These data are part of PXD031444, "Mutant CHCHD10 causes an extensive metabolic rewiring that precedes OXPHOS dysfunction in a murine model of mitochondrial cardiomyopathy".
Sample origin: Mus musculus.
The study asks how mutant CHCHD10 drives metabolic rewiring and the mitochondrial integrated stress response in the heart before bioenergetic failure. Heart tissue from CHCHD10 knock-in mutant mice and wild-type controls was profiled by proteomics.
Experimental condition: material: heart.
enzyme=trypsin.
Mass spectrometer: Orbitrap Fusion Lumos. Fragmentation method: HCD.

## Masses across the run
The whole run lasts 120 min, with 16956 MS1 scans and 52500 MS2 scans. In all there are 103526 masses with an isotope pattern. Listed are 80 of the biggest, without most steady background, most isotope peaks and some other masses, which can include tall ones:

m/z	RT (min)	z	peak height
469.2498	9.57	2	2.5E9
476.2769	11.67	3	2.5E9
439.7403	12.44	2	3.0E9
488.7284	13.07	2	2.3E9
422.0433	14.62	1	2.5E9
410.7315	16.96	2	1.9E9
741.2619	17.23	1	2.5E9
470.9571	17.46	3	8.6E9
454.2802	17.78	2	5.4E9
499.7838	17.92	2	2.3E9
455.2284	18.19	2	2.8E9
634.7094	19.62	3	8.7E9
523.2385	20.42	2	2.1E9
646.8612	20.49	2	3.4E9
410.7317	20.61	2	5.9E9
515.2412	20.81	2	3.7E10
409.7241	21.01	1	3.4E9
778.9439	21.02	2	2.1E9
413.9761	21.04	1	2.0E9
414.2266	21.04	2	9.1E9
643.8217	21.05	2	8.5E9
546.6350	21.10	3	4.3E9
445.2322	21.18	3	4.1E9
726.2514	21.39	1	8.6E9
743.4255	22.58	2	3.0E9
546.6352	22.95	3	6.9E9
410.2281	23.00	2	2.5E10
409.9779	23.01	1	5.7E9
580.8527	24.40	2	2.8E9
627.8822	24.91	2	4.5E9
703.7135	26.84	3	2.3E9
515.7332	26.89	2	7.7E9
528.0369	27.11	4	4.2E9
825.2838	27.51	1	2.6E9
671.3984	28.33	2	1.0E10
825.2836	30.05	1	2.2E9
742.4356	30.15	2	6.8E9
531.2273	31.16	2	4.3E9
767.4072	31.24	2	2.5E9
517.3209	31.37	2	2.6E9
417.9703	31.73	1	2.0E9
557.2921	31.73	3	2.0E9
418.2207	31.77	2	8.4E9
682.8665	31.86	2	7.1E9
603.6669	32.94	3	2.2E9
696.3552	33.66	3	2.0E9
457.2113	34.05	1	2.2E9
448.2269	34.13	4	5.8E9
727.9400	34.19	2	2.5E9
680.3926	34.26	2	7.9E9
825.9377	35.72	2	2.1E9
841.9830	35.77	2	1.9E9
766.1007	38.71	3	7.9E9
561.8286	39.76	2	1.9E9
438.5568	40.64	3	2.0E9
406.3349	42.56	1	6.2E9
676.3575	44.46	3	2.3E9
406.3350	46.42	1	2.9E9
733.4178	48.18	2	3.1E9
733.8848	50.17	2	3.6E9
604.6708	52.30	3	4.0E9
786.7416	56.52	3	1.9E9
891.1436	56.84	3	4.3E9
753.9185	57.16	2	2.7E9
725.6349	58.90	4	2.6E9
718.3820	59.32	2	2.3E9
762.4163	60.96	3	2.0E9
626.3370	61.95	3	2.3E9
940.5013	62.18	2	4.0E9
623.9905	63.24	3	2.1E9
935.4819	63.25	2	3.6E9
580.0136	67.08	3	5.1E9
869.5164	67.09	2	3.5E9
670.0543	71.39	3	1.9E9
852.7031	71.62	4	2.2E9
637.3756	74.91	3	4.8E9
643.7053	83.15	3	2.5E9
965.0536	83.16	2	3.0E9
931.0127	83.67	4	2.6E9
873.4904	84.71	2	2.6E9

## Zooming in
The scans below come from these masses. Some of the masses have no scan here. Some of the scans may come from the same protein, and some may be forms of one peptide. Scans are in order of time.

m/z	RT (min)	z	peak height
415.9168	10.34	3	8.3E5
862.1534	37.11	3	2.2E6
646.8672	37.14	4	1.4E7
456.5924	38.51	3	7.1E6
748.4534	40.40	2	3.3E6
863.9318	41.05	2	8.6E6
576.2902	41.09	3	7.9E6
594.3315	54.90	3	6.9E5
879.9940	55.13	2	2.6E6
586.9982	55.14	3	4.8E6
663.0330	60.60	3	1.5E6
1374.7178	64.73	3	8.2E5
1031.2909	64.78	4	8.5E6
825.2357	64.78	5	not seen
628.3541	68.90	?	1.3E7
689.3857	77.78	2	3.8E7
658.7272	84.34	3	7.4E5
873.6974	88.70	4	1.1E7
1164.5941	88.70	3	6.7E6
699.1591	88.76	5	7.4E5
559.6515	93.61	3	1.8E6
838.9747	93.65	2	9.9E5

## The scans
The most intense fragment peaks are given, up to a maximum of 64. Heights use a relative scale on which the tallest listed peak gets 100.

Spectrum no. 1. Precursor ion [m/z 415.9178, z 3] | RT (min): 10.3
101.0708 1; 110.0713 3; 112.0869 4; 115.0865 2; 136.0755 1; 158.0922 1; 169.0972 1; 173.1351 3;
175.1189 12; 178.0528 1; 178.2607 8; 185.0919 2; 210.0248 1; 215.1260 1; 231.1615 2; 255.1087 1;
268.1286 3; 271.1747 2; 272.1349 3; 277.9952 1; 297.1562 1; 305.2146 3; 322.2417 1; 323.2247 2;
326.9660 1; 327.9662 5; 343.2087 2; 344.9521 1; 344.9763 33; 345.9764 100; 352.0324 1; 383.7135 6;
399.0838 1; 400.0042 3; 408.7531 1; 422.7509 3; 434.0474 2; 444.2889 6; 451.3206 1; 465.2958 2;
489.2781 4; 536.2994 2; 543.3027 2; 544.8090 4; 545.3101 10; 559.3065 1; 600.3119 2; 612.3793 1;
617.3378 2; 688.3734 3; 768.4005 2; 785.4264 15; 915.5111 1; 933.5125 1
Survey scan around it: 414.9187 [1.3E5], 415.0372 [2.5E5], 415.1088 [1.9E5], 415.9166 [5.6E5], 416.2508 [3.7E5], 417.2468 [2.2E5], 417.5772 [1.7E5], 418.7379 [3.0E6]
Peptide matches:
#1 [TMTpro]-RPAQSINR (prob. 99%)
Source protein: THO complex subunit 4 (Alyref, O08583)
Annotation: 101.0708 is immonium Q; 112.0869 is immonium R-NH3; 158.0922 is y_1-NH3; 175.1189 is y_1; 231.1615 is b_1²⁺; 271.1747 is b_2-NH3²⁺; 272.1349 is y_2-NH3; 305.2146 is intact tag; 422.7509 is b_5²⁺; 489.2781 is y_4; 600.3119 is y_5-NH3; 612.3793 is b_3-NH3; 617.3378 is y_5; 688.3734 is y_6; 768.4005 is y_7-NH3; 785.4264 is y_7

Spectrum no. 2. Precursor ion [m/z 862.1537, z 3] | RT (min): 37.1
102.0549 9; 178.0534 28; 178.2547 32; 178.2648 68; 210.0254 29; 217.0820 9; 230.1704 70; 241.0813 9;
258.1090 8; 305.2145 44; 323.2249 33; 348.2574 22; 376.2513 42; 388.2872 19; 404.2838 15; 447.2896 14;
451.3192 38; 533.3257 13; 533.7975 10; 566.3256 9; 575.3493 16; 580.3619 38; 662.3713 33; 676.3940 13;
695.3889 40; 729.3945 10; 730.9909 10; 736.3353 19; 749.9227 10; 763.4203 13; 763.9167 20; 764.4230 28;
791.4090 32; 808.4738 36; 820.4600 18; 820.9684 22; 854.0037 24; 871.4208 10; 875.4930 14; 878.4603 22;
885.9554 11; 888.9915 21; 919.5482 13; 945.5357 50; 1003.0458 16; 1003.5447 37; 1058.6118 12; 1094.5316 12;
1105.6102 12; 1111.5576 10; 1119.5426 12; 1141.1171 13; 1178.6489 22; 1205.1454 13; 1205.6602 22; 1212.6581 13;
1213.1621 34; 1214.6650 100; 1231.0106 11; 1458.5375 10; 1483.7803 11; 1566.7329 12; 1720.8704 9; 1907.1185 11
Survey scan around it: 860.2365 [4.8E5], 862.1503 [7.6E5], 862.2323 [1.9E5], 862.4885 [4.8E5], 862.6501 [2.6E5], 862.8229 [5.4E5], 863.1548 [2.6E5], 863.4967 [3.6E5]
Peptide matches:
#1 [TMTpro]-AAQTSDSEK[TMTpro]IHLDEK[TMTpro] (prob. 99%)
Source protein: Transaldolase (Taldo1, Q93092)
Annotation: 102.0549 is immonium E; 305.2145 is intact tag; 348.2574 is a_1; 376.2513 is b_1; 447.2896 is b_2; 451.3192 is y_1; 575.3493 is b_3; 580.3619 is y_2; 676.3940 is b_4; 695.3889 is y_3; 763.4203 is b_5; 763.9167 is b_9²⁺; 764.4230 is b_9²⁺ isotope; 808.4738 is y_4; 820.4600 is b_10²⁺; 820.9684 is b_10²⁺ isotope; 854.0037 is y_9²⁺; 878.4603 is b_6; 888.9915 is b_11²⁺; 945.5357 is y_5; 1003.0458 is b_13²⁺; 1003.5447 is b_13²⁺ isotope; 1058.6118 is y_6; 1094.5316 is b_8

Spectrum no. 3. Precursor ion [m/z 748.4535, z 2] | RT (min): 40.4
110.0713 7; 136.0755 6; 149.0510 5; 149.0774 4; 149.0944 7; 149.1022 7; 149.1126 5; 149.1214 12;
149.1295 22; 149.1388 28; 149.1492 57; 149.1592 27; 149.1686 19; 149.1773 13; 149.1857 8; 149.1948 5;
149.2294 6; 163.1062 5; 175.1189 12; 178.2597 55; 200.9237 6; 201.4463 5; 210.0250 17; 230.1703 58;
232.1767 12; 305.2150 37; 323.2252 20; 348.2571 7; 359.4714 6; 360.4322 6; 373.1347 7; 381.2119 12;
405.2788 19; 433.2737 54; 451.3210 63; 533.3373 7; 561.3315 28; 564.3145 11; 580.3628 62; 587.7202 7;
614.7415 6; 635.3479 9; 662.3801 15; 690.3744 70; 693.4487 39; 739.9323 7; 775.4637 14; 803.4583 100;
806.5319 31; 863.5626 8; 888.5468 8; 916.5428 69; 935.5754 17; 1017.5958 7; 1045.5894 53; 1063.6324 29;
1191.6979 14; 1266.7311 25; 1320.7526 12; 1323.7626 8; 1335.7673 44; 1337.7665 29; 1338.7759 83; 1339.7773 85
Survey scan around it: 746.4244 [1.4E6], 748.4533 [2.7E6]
Peptide matches:
#1 [TMTpro]-QQELIEK[TMTpro] (prob. 30%)
#2 [TMTpro]-QQEILEK[TMTpro] (prob. 30%)
#3 [TMTpro]-QQELLEK[TMTpro] (prob. 30%)
The I/L forms fit the peaks equally well.
Source protein: PSME3-interacting protein (Psme3ip1, Q91WE2) (or a close relative)
Annotation (top candidate): 305.2150 is intact tag; 405.2788 is a_1; 433.2737 is b_1; 451.3210 is y_1; 533.3373 is a_2; 561.3315 is b_2; 580.3628 is y_2; 662.3801 is a_3; 690.3744 is b_3; 693.4487 is y_3; 775.4637 is a_4; 803.4583 is b_4; 806.5319 is y_4; 888.5468 is a_5; 916.5428 is b_5; 935.5754 is y_5; 1017.5958 is a_6; 1045.5894 is b_6; 1063.6324 is y_6

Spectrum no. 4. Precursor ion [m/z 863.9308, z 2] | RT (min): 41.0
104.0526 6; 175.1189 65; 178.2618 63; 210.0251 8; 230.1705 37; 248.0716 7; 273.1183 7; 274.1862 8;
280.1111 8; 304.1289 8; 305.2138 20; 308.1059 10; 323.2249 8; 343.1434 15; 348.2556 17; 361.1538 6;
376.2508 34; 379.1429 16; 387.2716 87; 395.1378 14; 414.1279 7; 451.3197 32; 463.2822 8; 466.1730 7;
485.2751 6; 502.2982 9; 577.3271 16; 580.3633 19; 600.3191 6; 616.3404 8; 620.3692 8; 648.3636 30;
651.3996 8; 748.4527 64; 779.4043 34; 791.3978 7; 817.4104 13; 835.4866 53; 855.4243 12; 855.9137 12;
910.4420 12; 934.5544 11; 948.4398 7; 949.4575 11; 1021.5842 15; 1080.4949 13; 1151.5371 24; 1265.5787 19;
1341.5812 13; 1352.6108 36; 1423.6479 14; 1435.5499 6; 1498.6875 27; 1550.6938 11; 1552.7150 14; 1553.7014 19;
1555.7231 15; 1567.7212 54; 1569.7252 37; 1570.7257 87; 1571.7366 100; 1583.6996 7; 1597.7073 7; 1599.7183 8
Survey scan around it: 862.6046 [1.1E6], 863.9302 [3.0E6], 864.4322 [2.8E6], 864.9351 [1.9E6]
Peptide matches:
#1 [TMTpro]-ASNAMMSNNDLVR (prob. 99%)
Source protein: Tropomodulin-1 (Tmod1, P49813)
Annotation: 104.0526 is immonium M; 175.1189 is y_1; 273.1183 is int SNA; 274.1862 is y_2; 305.2138 is intact tag; 348.2556 is a_1; 376.2508 is b_1; 387.2716 is y_3; 463.2822 is b_2; 485.2751 is y_4-NH3; 502.2982 is y_4; 577.3271 is b_3; 616.3404 is y_5; 620.3692 is a_4; 648.3636 is b_4; 779.4043 is b_5; 817.4104 is y_7; 855.4243 is prec-NH3²⁺; 910.4420 is b_6

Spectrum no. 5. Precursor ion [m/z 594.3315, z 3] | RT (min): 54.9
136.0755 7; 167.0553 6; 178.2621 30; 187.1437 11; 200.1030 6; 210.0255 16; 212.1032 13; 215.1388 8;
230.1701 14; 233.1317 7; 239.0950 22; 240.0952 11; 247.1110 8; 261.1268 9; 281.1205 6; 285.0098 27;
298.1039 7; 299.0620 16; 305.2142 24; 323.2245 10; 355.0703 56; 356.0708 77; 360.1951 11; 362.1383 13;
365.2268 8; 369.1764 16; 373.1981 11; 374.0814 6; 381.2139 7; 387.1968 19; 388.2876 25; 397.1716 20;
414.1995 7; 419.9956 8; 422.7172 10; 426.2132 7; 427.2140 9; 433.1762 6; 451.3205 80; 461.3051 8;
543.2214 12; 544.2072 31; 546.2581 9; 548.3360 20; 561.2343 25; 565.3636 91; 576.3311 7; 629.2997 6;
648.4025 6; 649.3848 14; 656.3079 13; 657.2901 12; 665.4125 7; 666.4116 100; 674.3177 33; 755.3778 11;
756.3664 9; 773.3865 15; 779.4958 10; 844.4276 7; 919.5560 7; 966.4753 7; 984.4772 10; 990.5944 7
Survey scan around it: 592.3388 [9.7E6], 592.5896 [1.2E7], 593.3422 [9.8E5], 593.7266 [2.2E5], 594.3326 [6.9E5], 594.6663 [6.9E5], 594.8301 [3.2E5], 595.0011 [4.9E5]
Peptide matches:
#1 QADVM[Oxidation]IVAGTLTNK[TMTpro] (prob. 99%)
Source protein: NADH dehydrogenase [ubiquinone] iron-sulfur protein 7, mitochondrial (Ndufs7, Q9DC70)
Annotation: 187.1437 is int TL-CO; 200.1030 is b_2; 215.1388 is int TL; 233.1317 is int M[Oxidation]I-CO; 247.1110 is int VM[Oxidation]; 261.1268 is int M[Oxidation]I; 298.1039 is b_3-NH3; 305.2142 is intact tag; 360.1951 is int VM[Oxidation]I; 362.1383 is int DVM[Oxidation]; 397.1716 is b_4-NH3; 414.1995 is b_4; 433.1762 is int ADVM[Oxidation]; 451.3205 is y_1; 543.2214 is b_5-H2O; 544.2072 is b_5-NH3; 548.3360 is y_2-NH3; 561.2343 is b_5; 565.3636 is y_2; 648.4025 is y_3-H2O; 649.3848 is y_3-NH3; 656.3079 is b_6-H2O; 657.2901 is b_6-NH3; 666.4116 is y_3; 674.3177 is b_6; 755.3778 is b_7-H2O; 756.3664 is b_7-NH3; 773.3865 is b_7; 779.4958 is y_4; 844.4276 is b_8; 919.5560 is y_6-H2O; 984.4772 is b_10-H2O; 990.5944 is y_7-H2O

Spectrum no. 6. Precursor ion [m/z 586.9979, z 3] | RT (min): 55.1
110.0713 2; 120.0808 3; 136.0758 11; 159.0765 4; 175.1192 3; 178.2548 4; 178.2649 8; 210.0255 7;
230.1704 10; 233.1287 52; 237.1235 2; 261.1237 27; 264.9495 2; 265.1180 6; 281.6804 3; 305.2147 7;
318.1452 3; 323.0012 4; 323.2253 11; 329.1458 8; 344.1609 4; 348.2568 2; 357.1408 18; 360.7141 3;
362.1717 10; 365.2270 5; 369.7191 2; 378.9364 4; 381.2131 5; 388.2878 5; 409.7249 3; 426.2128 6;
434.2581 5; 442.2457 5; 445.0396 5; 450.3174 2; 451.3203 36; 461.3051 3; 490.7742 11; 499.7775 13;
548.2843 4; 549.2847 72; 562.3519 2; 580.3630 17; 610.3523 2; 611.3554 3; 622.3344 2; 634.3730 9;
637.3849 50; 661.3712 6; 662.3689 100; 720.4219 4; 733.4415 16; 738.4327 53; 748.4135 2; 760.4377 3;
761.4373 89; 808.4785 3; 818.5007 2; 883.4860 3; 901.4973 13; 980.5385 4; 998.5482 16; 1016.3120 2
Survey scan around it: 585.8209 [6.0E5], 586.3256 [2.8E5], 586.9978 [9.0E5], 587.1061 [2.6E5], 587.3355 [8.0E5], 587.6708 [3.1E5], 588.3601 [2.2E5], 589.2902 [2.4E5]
Peptide matches:
#1 [TMTpro]-EDLVPYTGEK[TMTpro] (prob. 99%)
Source protein: Tropomodulin-1 (Tmod1, P49813)
Annotation: 136.0758 is immonium Y; 159.0765 is int TG; 233.1287 is int PY-CO; 237.1235 is int YT-CO; 261.1237 is int PY; 265.1180 is int YT; 281.6804 is y_2-H2O²⁺; 305.2147 is intact tag; 344.1609 is int PYT-H2O; 360.7141 is y_4-H2O²⁺; 362.1717 is int PYT; 369.7191 is y_4²⁺; 434.2581 is b_1; 442.2457 is y_5-H2O²⁺; 451.3203 is y_1; 490.7742 is y_6-H2O²⁺; 499.7775 is y_6²⁺; 549.2847 is b_2; 562.3519 is y_2-H2O; 580.3630 is y_2; 634.3730 is a_3; 637.3849 is y_3; 662.3689 is b_3; 720.4219 is y_4-H2O; 733.4415 is a_4; 738.4327 is y_4; 761.4373 is b_4; 883.4860 is y_5-H2O; 901.4973 is y_5; 980.5385 is y_6-H2O; 998.5482 is y_6

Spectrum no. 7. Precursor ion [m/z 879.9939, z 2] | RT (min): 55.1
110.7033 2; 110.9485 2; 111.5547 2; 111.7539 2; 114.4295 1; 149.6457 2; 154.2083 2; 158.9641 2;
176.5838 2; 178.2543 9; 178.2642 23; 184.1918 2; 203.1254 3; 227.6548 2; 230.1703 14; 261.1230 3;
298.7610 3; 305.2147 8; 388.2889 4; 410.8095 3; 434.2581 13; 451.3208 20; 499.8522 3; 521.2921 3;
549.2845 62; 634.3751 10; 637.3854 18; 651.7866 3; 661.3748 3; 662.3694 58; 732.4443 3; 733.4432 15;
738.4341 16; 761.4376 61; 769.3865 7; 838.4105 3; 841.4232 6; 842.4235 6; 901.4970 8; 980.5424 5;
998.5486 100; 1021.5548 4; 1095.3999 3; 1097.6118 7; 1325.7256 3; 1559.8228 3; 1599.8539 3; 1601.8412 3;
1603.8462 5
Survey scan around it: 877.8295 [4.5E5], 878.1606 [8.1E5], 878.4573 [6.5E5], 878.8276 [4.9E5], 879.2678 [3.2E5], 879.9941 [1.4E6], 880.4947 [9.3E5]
Same neutral mass as scan 6, at another charge and at about the same time. Recurring here: that scan's b_2, b_3, b_4, y_1, y_3, y_4, y_5 and y_6.
Peptide matches:
#1 [TMTpro]-EDLVPYTGEK[TMTpro] (prob. 99%)
Source protein: Tropomodulin-1 (Tmod1, P49813)
Annotation: 261.1230 is int PY; 305.2147 is intact tag; 434.2581 is b_1; 451.3208 is y_1; 521.2921 is a_2; 549.2845 is b_2; 634.3751 is a_3; 637.3854 is y_3; 662.3694 is b_3; 733.4432 is a_4; 738.4341 is y_4; 761.4376 is b_4; 901.4970 is y_5; 980.5424 is y_6-H2O; 998.5486 is y_6; 1021.5548 is b_6; 1097.6118 is y_7; 1325.7256 is y_9

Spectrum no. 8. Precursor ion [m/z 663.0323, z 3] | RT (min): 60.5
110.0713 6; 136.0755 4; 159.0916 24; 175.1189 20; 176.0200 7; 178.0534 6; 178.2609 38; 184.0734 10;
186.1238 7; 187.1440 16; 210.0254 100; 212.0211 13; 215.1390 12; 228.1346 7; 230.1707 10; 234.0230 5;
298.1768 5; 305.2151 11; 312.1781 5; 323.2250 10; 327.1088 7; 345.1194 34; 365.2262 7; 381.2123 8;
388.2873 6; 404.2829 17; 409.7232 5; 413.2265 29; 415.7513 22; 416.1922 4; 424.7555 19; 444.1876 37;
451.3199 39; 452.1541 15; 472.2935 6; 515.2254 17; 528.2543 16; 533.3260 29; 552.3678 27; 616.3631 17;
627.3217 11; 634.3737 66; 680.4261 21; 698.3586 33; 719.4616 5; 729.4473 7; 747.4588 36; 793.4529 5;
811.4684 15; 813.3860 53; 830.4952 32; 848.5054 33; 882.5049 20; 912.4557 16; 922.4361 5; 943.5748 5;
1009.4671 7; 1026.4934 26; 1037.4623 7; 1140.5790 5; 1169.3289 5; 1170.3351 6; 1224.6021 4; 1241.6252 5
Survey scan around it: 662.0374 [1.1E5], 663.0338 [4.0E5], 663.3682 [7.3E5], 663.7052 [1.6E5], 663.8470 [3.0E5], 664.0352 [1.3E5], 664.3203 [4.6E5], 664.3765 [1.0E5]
Peptide matches:
#1 [TMTpro]-VETITLNVDAVDTHR (prob. 99%)
Source protein: 6-phosphofructo-2-kinase/fructose-2,6-bisphosphatase 2 (Pfkfb2, P70265)
Annotation: 110.0713 is immonium H; 175.1189 is y_1; 187.1440 is int TI-CO; 215.1390 is int TI; 228.1346 is int LN; 305.2151 is intact tag; 312.1781 is y_2; 404.2829 is b_1; 413.2265 is y_3; 528.2543 is y_4; 533.3260 is b_2; 616.3631 is b_3-H2O; 627.3217 is y_5; 634.3737 is b_3; 698.3586 is y_6; 719.4616 is a_4; 729.4473 is b_4-H2O; 747.4588 is b_4; 813.3860 is y_7; 830.4952 is b_5-H2O; 848.5054 is b_5; 912.4557 is y_8; 943.5748 is b_6-H2O; 1009.4671 is y_9-NH3; 1026.4934 is y_9

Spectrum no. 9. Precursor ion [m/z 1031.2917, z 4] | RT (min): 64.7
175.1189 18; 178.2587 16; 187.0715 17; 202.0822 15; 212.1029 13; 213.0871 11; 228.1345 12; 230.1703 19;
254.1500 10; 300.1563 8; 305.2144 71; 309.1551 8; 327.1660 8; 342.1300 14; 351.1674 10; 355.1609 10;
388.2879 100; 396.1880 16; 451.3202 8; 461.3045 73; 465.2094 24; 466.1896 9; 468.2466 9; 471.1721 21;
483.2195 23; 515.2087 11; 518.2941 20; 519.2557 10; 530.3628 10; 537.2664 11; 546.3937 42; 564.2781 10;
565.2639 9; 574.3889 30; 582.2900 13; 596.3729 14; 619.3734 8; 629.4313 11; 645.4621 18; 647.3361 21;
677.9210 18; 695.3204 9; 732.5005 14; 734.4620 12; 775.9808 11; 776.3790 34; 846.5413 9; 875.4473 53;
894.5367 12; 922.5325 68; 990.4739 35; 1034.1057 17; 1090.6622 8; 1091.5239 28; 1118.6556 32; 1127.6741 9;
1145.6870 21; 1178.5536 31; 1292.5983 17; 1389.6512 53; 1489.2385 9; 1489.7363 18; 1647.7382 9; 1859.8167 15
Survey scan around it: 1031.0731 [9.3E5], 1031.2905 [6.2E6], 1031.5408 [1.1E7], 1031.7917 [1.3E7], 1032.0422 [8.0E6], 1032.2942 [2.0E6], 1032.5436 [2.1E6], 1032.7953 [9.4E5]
Peptide matches:
#1 EGLNSVIK[TMTpro]PTQYK[TMTpro]PVPDEEPNSTDVEETLER (prob. 99%)
Source protein: Tropomodulin-1 (Tmod1, P49813)
Annotation: 175.1189 is y_1; 187.0715 is b_2; 300.1563 is b_3; 305.2144 is intact tag; 309.1551 is int PTQ-H2O; 327.1660 is int PTQ; 342.1300 is int PDE; 396.1880 is b_4-H2O; 471.1721 is int PDEE; 483.2195 is b_5-H2O; 515.2087 is int PNSTD; 518.2941 is y_4; 582.2900 is b_6-H2O; 629.4313 is int K[TMTpro]PV; 645.4621 is int VIK[TMTpro]; 647.3361 is y_5; 776.3790 is y_6; 875.4473 is y_7; 922.5325 is int PTQYK[TMTpro]; 990.4739 is y_8; 1034.1057 is b_13²⁺; 1091.5239 is y_9; 1127.6741 is b_8-H2O; 1145.6870 is b_8; 1178.5536 is y_10; 1292.5983 is y_11; 1389.6512 is y_12; 1489.2385 is y_23²⁺; 1489.7363 is y_23²⁺ isotope; 1647.7382 is y_14; 1859.8167 is y_16

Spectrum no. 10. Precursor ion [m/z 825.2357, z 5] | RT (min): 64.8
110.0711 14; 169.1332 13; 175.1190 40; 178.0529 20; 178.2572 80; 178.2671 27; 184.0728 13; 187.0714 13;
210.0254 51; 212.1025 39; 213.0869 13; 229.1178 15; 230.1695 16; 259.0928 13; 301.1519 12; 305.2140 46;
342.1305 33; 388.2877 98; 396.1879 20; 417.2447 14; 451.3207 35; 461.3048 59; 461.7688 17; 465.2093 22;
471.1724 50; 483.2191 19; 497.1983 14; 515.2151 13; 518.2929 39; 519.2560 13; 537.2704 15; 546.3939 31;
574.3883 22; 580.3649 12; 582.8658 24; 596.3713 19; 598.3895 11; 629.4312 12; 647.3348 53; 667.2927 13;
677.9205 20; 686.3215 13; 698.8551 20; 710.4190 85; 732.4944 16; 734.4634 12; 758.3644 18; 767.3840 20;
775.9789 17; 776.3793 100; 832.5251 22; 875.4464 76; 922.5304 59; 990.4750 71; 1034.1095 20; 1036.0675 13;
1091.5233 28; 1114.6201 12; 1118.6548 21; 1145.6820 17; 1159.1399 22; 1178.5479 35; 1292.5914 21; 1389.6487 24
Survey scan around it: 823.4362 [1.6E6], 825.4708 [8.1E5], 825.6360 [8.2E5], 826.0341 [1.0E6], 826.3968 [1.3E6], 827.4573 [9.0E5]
The same neutral mass as scan 9, at another charge and at about the same time. Shared peaks include scan 9's y_5, y_6, y_7, y_8, y_9, y_10, y_11 and y_12.
Peptide matches:
#1 EGLNSVIK[TMTpro]PTQYK[TMTpro]PVPDEEPNSTDVEETLER (prob. 90%)
Source protein: Tropomodulin-1 (Tmod1, P49813)
Annotation: 175.1190 is y_1; 187.0714 is b_2; 301.1519 is int NSV; 305.2140 is intact tag; 342.1305 is int PDE; 396.1879 is b_4-H2O; 417.2447 is y_3; 471.1724 is int PDEE; 483.2191 is b_5-H2O; 518.2929 is y_4; 629.4312 is int K[TMTpro]PV; 647.3348 is y_5; 667.2927 is int PVPDEE; 686.3215 is y_12-H2O²⁺; 732.4944 is int SVIK[TMTpro]; 758.3644 is y_6-H2O; 776.3793 is y_6; 875.4464 is y_7; 922.5304 is int PTQYK[TMTpro]; 990.4750 is y_8; 1034.1095 is b_13²⁺; 1091.5233 is y_9; 1145.6820 is b_8; 1178.5479 is y_10; 1292.5914 is y_11; 1389.6487 is y_12

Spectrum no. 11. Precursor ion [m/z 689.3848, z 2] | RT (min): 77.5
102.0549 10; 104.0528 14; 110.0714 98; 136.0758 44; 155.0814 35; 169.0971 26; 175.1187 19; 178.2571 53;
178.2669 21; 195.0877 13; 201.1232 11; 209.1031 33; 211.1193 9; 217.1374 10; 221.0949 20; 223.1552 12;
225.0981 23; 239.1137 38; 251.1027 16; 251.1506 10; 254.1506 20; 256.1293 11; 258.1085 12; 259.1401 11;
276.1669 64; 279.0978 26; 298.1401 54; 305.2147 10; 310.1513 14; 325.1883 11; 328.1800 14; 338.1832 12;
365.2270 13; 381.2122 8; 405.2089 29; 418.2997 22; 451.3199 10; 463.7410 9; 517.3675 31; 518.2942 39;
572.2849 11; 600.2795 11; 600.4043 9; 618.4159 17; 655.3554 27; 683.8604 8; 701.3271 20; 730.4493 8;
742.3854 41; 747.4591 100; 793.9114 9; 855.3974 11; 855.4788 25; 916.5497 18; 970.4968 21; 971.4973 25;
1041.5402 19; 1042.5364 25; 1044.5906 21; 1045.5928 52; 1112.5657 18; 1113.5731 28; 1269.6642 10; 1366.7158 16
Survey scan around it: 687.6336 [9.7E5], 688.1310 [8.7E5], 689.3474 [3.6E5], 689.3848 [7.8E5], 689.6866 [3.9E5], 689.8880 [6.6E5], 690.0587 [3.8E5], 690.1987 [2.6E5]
Peptide matches:
#1 [TMTpro]-LVTEPAEIMA (prob. 98%)
Source protein: Adenylyl cyclase-associated protein 2 (Cap2, Q9CYT6)
Annotation: 102.0549 is immonium E; 104.0528 is immonium M; 221.0949 is y_2; 305.2147 is intact tag; 418.2997 is b_1; 517.3675 is b_2; 600.4043 is b_3-H2O; 618.4159 is b_3; 747.4591 is b_4; 1044.5906 is b_7

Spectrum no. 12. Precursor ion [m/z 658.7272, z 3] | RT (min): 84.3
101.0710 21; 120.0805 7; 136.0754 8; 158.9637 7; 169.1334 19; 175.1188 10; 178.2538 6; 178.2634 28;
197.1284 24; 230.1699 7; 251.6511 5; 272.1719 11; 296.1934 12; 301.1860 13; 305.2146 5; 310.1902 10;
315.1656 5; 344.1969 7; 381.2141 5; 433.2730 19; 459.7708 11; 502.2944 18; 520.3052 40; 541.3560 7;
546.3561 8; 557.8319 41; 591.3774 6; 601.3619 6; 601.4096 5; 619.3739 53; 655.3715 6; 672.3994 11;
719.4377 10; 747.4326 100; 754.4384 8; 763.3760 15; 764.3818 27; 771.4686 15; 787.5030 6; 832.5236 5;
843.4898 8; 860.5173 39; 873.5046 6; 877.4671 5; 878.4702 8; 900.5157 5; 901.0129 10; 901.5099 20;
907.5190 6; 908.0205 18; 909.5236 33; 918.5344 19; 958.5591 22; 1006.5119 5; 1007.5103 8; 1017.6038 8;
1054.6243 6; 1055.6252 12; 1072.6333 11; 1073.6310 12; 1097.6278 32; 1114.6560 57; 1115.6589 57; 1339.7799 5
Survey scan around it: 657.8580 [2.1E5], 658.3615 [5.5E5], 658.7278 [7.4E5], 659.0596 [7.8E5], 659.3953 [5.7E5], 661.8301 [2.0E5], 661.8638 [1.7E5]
Peptide matches:
#1 [TMTpro]-QSVQIPVFVMIRPR (prob. 99%)
Source protein: Copper homeostasis protein cutC homolog (Cutc, Q9D8X1)
Annotation: 101.0710 is immonium Q; 120.0805 is immonium F; 169.1334 is int PV-CO; 175.1188 is y_1; 197.1284 is int PV; 272.1719 is y_2; 305.2146 is intact tag; 315.1656 is int SVQ; 344.1969 is int PVF; 433.2730 is b_1; 459.7708 is y_7²⁺; 502.2944 is b_2-H2O; 520.3052 is b_2; 541.3560 is y_4; 557.8319 is y_9²⁺; 591.3774 is a_3; 601.3619 is b_3-H2O; 619.3739 is b_3; 655.3715 is y_5-NH3; 672.3994 is y_5; 719.4377 is a_4; 747.4326 is b_4; 754.4384 is y_6-NH3; 771.4686 is y_6; 832.5236 is a_5; 843.4898 is b_5-NH3; 860.5173 is b_5; 901.5099 is y_7-NH3; 918.5344 is y_7; 1017.6038 is y_8; 1097.6278 is y_9-NH3; 1114.6560 is y_9; 1115.6589 is y_9 isotope

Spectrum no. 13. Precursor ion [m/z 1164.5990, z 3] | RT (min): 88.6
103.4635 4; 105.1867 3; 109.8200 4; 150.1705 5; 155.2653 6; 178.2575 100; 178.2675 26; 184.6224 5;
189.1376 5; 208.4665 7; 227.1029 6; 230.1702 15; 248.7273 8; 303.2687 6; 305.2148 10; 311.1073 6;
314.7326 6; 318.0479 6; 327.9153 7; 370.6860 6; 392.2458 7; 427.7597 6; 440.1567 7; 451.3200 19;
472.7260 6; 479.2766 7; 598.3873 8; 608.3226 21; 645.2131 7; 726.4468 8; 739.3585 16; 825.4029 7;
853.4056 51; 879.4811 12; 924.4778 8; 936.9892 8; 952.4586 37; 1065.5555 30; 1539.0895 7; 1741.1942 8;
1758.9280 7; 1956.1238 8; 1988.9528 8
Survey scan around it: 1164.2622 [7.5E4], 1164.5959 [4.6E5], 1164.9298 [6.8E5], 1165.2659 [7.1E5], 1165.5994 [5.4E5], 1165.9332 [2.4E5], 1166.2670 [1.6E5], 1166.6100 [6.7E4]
Peptide matches:
#1 [TMTpro]-SSEMNVLVPQDDDYREFPIPEQFK[TMTpro] (prob. 99%)
Source protein: Adenylyl cyclase-associated protein 2 (Cap2, Q9CYT6)
Annotation: 227.1029 is int PE; 305.2148 is intact tag; 392.2458 is b_1; 451.3200 is y_1; 479.2766 is b_2; 598.3873 is y_2; 608.3226 is b_3; 726.4468 is y_3; 739.3585 is b_4; 825.4029 is a_5; 853.4056 is b_5; 879.4811 is y_11²⁺; 924.4778 is a_6; 936.9892 is y_12²⁺; 952.4586 is b_6; 1065.5555 is b_7

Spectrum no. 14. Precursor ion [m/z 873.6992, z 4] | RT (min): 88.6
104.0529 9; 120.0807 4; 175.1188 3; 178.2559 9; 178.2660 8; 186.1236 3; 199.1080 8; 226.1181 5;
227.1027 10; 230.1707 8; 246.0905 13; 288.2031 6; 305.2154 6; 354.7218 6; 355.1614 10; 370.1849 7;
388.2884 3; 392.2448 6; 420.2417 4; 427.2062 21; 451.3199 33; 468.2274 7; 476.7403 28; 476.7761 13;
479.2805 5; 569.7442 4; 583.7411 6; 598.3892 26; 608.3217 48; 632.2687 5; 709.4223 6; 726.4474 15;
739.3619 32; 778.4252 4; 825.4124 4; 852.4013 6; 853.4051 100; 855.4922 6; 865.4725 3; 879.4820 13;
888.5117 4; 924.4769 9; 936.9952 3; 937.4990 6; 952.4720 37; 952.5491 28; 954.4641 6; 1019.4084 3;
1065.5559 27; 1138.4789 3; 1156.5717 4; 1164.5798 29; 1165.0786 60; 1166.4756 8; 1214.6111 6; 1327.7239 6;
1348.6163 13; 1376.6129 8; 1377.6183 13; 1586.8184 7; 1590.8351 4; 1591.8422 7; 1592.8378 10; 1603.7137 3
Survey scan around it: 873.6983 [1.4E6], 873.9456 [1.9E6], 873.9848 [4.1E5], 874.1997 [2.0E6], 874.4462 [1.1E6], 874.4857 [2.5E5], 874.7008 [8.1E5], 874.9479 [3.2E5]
Same neutral mass as scan 13, at another charge and at about the same time. The peaks in common include scan 13's b_5, b_6, b_7, y_1, y_2, y_3, y_11²⁺ and y_12²⁺.
Peptide matches:
#1 [TMTpro]-SSEMNVLVPQDDDYREFPIPEQFK[TMTpro] (prob. 99%)
Source protein: Adenylyl cyclase-associated protein 2 (Cap2, Q9CYT6)
Annotation: 104.0529 is immonium M; 120.0807 is immonium F; 199.1080 is int PE-CO; 226.1181 is int PQ; 227.1027 is int PE; 246.0905 is int MN; 305.2154 is intact tag; 355.1614 is int PEQ; 392.2448 is b_1; 451.3199 is y_1; 476.7761 is y_5²⁺; 479.2805 is b_2; 598.3892 is y_2; 608.3217 is b_3; 709.4223 is y_3-NH3; 726.4474 is y_3; 739.3619 is b_4; 825.4124 is a_5; 853.4051 is b_5; 855.4922 is y_4; 879.4820 is y_11²⁺; 924.4769 is a_6; 936.9952 is y_12²⁺; 937.4990 is y_12²⁺ isotope; 952.4720 is b_6; 952.5491 is y_5; 1065.5559 is b_7; 1164.5798 is y_16²⁺; 1165.0786 is y_16²⁺ isotope

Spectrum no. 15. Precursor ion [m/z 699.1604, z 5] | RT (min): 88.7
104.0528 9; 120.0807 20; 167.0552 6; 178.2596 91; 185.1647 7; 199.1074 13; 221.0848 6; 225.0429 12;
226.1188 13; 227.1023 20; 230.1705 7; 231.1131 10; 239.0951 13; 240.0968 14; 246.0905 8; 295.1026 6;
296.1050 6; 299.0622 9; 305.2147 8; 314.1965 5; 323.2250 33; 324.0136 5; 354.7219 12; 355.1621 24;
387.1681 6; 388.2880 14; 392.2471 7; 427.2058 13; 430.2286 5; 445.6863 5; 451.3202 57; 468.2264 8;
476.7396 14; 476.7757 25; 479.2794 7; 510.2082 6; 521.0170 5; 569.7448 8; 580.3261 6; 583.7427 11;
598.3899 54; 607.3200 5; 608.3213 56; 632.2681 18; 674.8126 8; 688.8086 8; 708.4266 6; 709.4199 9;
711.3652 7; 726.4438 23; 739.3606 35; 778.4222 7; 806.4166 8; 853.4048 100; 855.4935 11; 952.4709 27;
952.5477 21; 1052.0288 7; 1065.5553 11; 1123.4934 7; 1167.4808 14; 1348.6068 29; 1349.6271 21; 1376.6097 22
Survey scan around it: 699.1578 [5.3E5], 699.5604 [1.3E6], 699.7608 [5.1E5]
Same neutral mass as scan 14, at another charge and at about the same time. Recurring here: that scan's b_6, b_7, y_1, y_2, y_3, y_4, y_5 and y_5²⁺.
Peptide matches:
#1 [TMTpro]-SSEMNVLVPQDDDYREFPIPEQFK[TMTpro] (prob. 99%)
Source protein: Adenylyl cyclase-associated protein 2 (Cap2, Q9CYT6)
Annotation: 104.0528 is immonium M; 120.0807 is immonium F; 199.1074 is int PE-CO; 226.1188 is int PQ; 227.1023 is int PE; 246.0905 is int MN; 305.2147 is intact tag; 355.1621 is int PEQ; 392.2471 is b_1; 451.3202 is y_1; 476.7757 is y_5²⁺; 479.2794 is b_2; 580.3261 is a_3; 598.3899 is y_2; 608.3213 is b_3; 709.4199 is y_3-NH3; 711.3652 is a_4; 726.4438 is y_3; 739.3606 is b_4; 853.4048 is b_5; 855.4935 is y_4; 952.4709 is b_6; 952.5477 is y_5; 1052.0288 is y_14²⁺; 1065.5553 is b_7

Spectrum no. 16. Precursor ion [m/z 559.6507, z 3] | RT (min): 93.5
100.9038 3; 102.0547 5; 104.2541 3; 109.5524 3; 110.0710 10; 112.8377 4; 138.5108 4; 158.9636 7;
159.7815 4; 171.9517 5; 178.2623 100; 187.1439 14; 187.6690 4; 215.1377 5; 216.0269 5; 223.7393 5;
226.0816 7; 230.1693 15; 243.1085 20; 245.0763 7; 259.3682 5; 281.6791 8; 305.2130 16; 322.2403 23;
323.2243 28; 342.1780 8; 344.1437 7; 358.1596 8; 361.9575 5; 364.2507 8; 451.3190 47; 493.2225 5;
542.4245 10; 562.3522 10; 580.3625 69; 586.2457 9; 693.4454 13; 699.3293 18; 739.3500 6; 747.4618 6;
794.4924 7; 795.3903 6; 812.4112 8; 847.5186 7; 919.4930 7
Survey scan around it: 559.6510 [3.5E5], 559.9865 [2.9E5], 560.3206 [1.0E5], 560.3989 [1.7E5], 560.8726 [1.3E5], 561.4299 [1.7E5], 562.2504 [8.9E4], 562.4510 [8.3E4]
Peptide matches:
#1 NQVEDLLATLEK[TMTpro] (prob. 99%)
Source protein: Nicastrin (Ncstn, P57716)
Annotation: 102.0547 is immonium E; 187.1439 is int TL-CO; 215.1377 is int TL; 226.0816 is b_2-NH3; 243.1085 is b_2; 245.0763 is int ED; 281.6791 is y_2-H2O²⁺; 305.2130 is intact tag; 342.1780 is b_3; 344.1437 is int VED; 358.1596 is int EDL; 451.3190 is y_1; 562.3522 is y_2-H2O; 580.3625 is y_2; 586.2457 is b_5; 693.4454 is y_3; 699.3293 is b_6; 794.4924 is y_4; 795.3903 is b_7-NH3; 812.4112 is b_7; 847.5186 is y_5-H2O

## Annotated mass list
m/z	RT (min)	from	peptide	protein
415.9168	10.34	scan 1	[TMTpro]-RPAQSINR	Alyref
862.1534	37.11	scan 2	[TMTpro]-AAQTSDSEK[TMTpro]IHLDEK[TMTpro]	Taldo1
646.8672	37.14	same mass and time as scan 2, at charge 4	[TMTpro]-AAQTSDSEK[TMTpro]IHLDEK[TMTpro]	Taldo1
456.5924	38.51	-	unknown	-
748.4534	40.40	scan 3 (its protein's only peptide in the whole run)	[TMTpro]-QQELIEK[TMTpro] (I or L uncertain)	Psme3ip1 (or a close relative) (rests on one peptide)
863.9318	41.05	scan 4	[TMTpro]-ASNAMMSNNDLVR	Tmod1
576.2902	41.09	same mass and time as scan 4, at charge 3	[TMTpro]-ASNAMMSNNDLVR	Tmod1
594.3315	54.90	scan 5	QADVM[Oxidation]IVAGTLTNK[TMTpro]	Ndufs7
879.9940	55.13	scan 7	[TMTpro]-EDLVPYTGEK[TMTpro]	Tmod1
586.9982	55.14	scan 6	[TMTpro]-EDLVPYTGEK[TMTpro]	Tmod1
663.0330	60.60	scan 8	[TMTpro]-VETITLNVDAVDTHR	Pfkfb2
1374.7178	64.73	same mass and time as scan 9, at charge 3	EGLNSVIK[TMTpro]PTQYK[TMTpro]PVPDEEPNSTDVEETLER	Tmod1
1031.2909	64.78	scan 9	EGLNSVIK[TMTpro]PTQYK[TMTpro]PVPDEEPNSTDVEETLER	Tmod1
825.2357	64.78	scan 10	EGLNSVIK[TMTpro]PTQYK[TMTpro]PVPDEEPNSTDVEETLER	Tmod1
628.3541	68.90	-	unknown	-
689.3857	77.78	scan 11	[TMTpro]-LVTEPAEIMA	Cap2
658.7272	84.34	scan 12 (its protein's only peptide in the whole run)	[TMTpro]-QSVQIPVFVMIRPR	Cutc (rests on one peptide)
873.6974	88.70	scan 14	[TMTpro]-SSEMNVLVPQDDDYREFPIPEQFK[TMTpro]	Cap2
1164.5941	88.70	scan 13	[TMTpro]-SSEMNVLVPQDDDYREFPIPEQFK[TMTpro]	Cap2
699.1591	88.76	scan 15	[TMTpro]-SSEMNVLVPQDDDYREFPIPEQFK[TMTpro]	Cap2
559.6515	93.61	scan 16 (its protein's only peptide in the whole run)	NQVEDLLATLEK[TMTpro]	Ncstn (rests on one peptide)
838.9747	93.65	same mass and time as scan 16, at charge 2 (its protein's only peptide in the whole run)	NQVEDLLATLEK[TMTpro]	Ncstn (rests on one peptide)

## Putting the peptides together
- Scans 4, 6, 7, 9 and 10: 3 peptides of Tropomodulin-1 (Tmod1, P49813). These scans cover residues 82-91, 159-189 and 328-340 of its 359 residues.
- Scans 11, 13, 14 and 15: 2 peptides of Adenylyl cyclase-associated protein 2 (Cap2, Q9CYT6). These scans cover residues 436-459 and 467-476 of its 476 residues.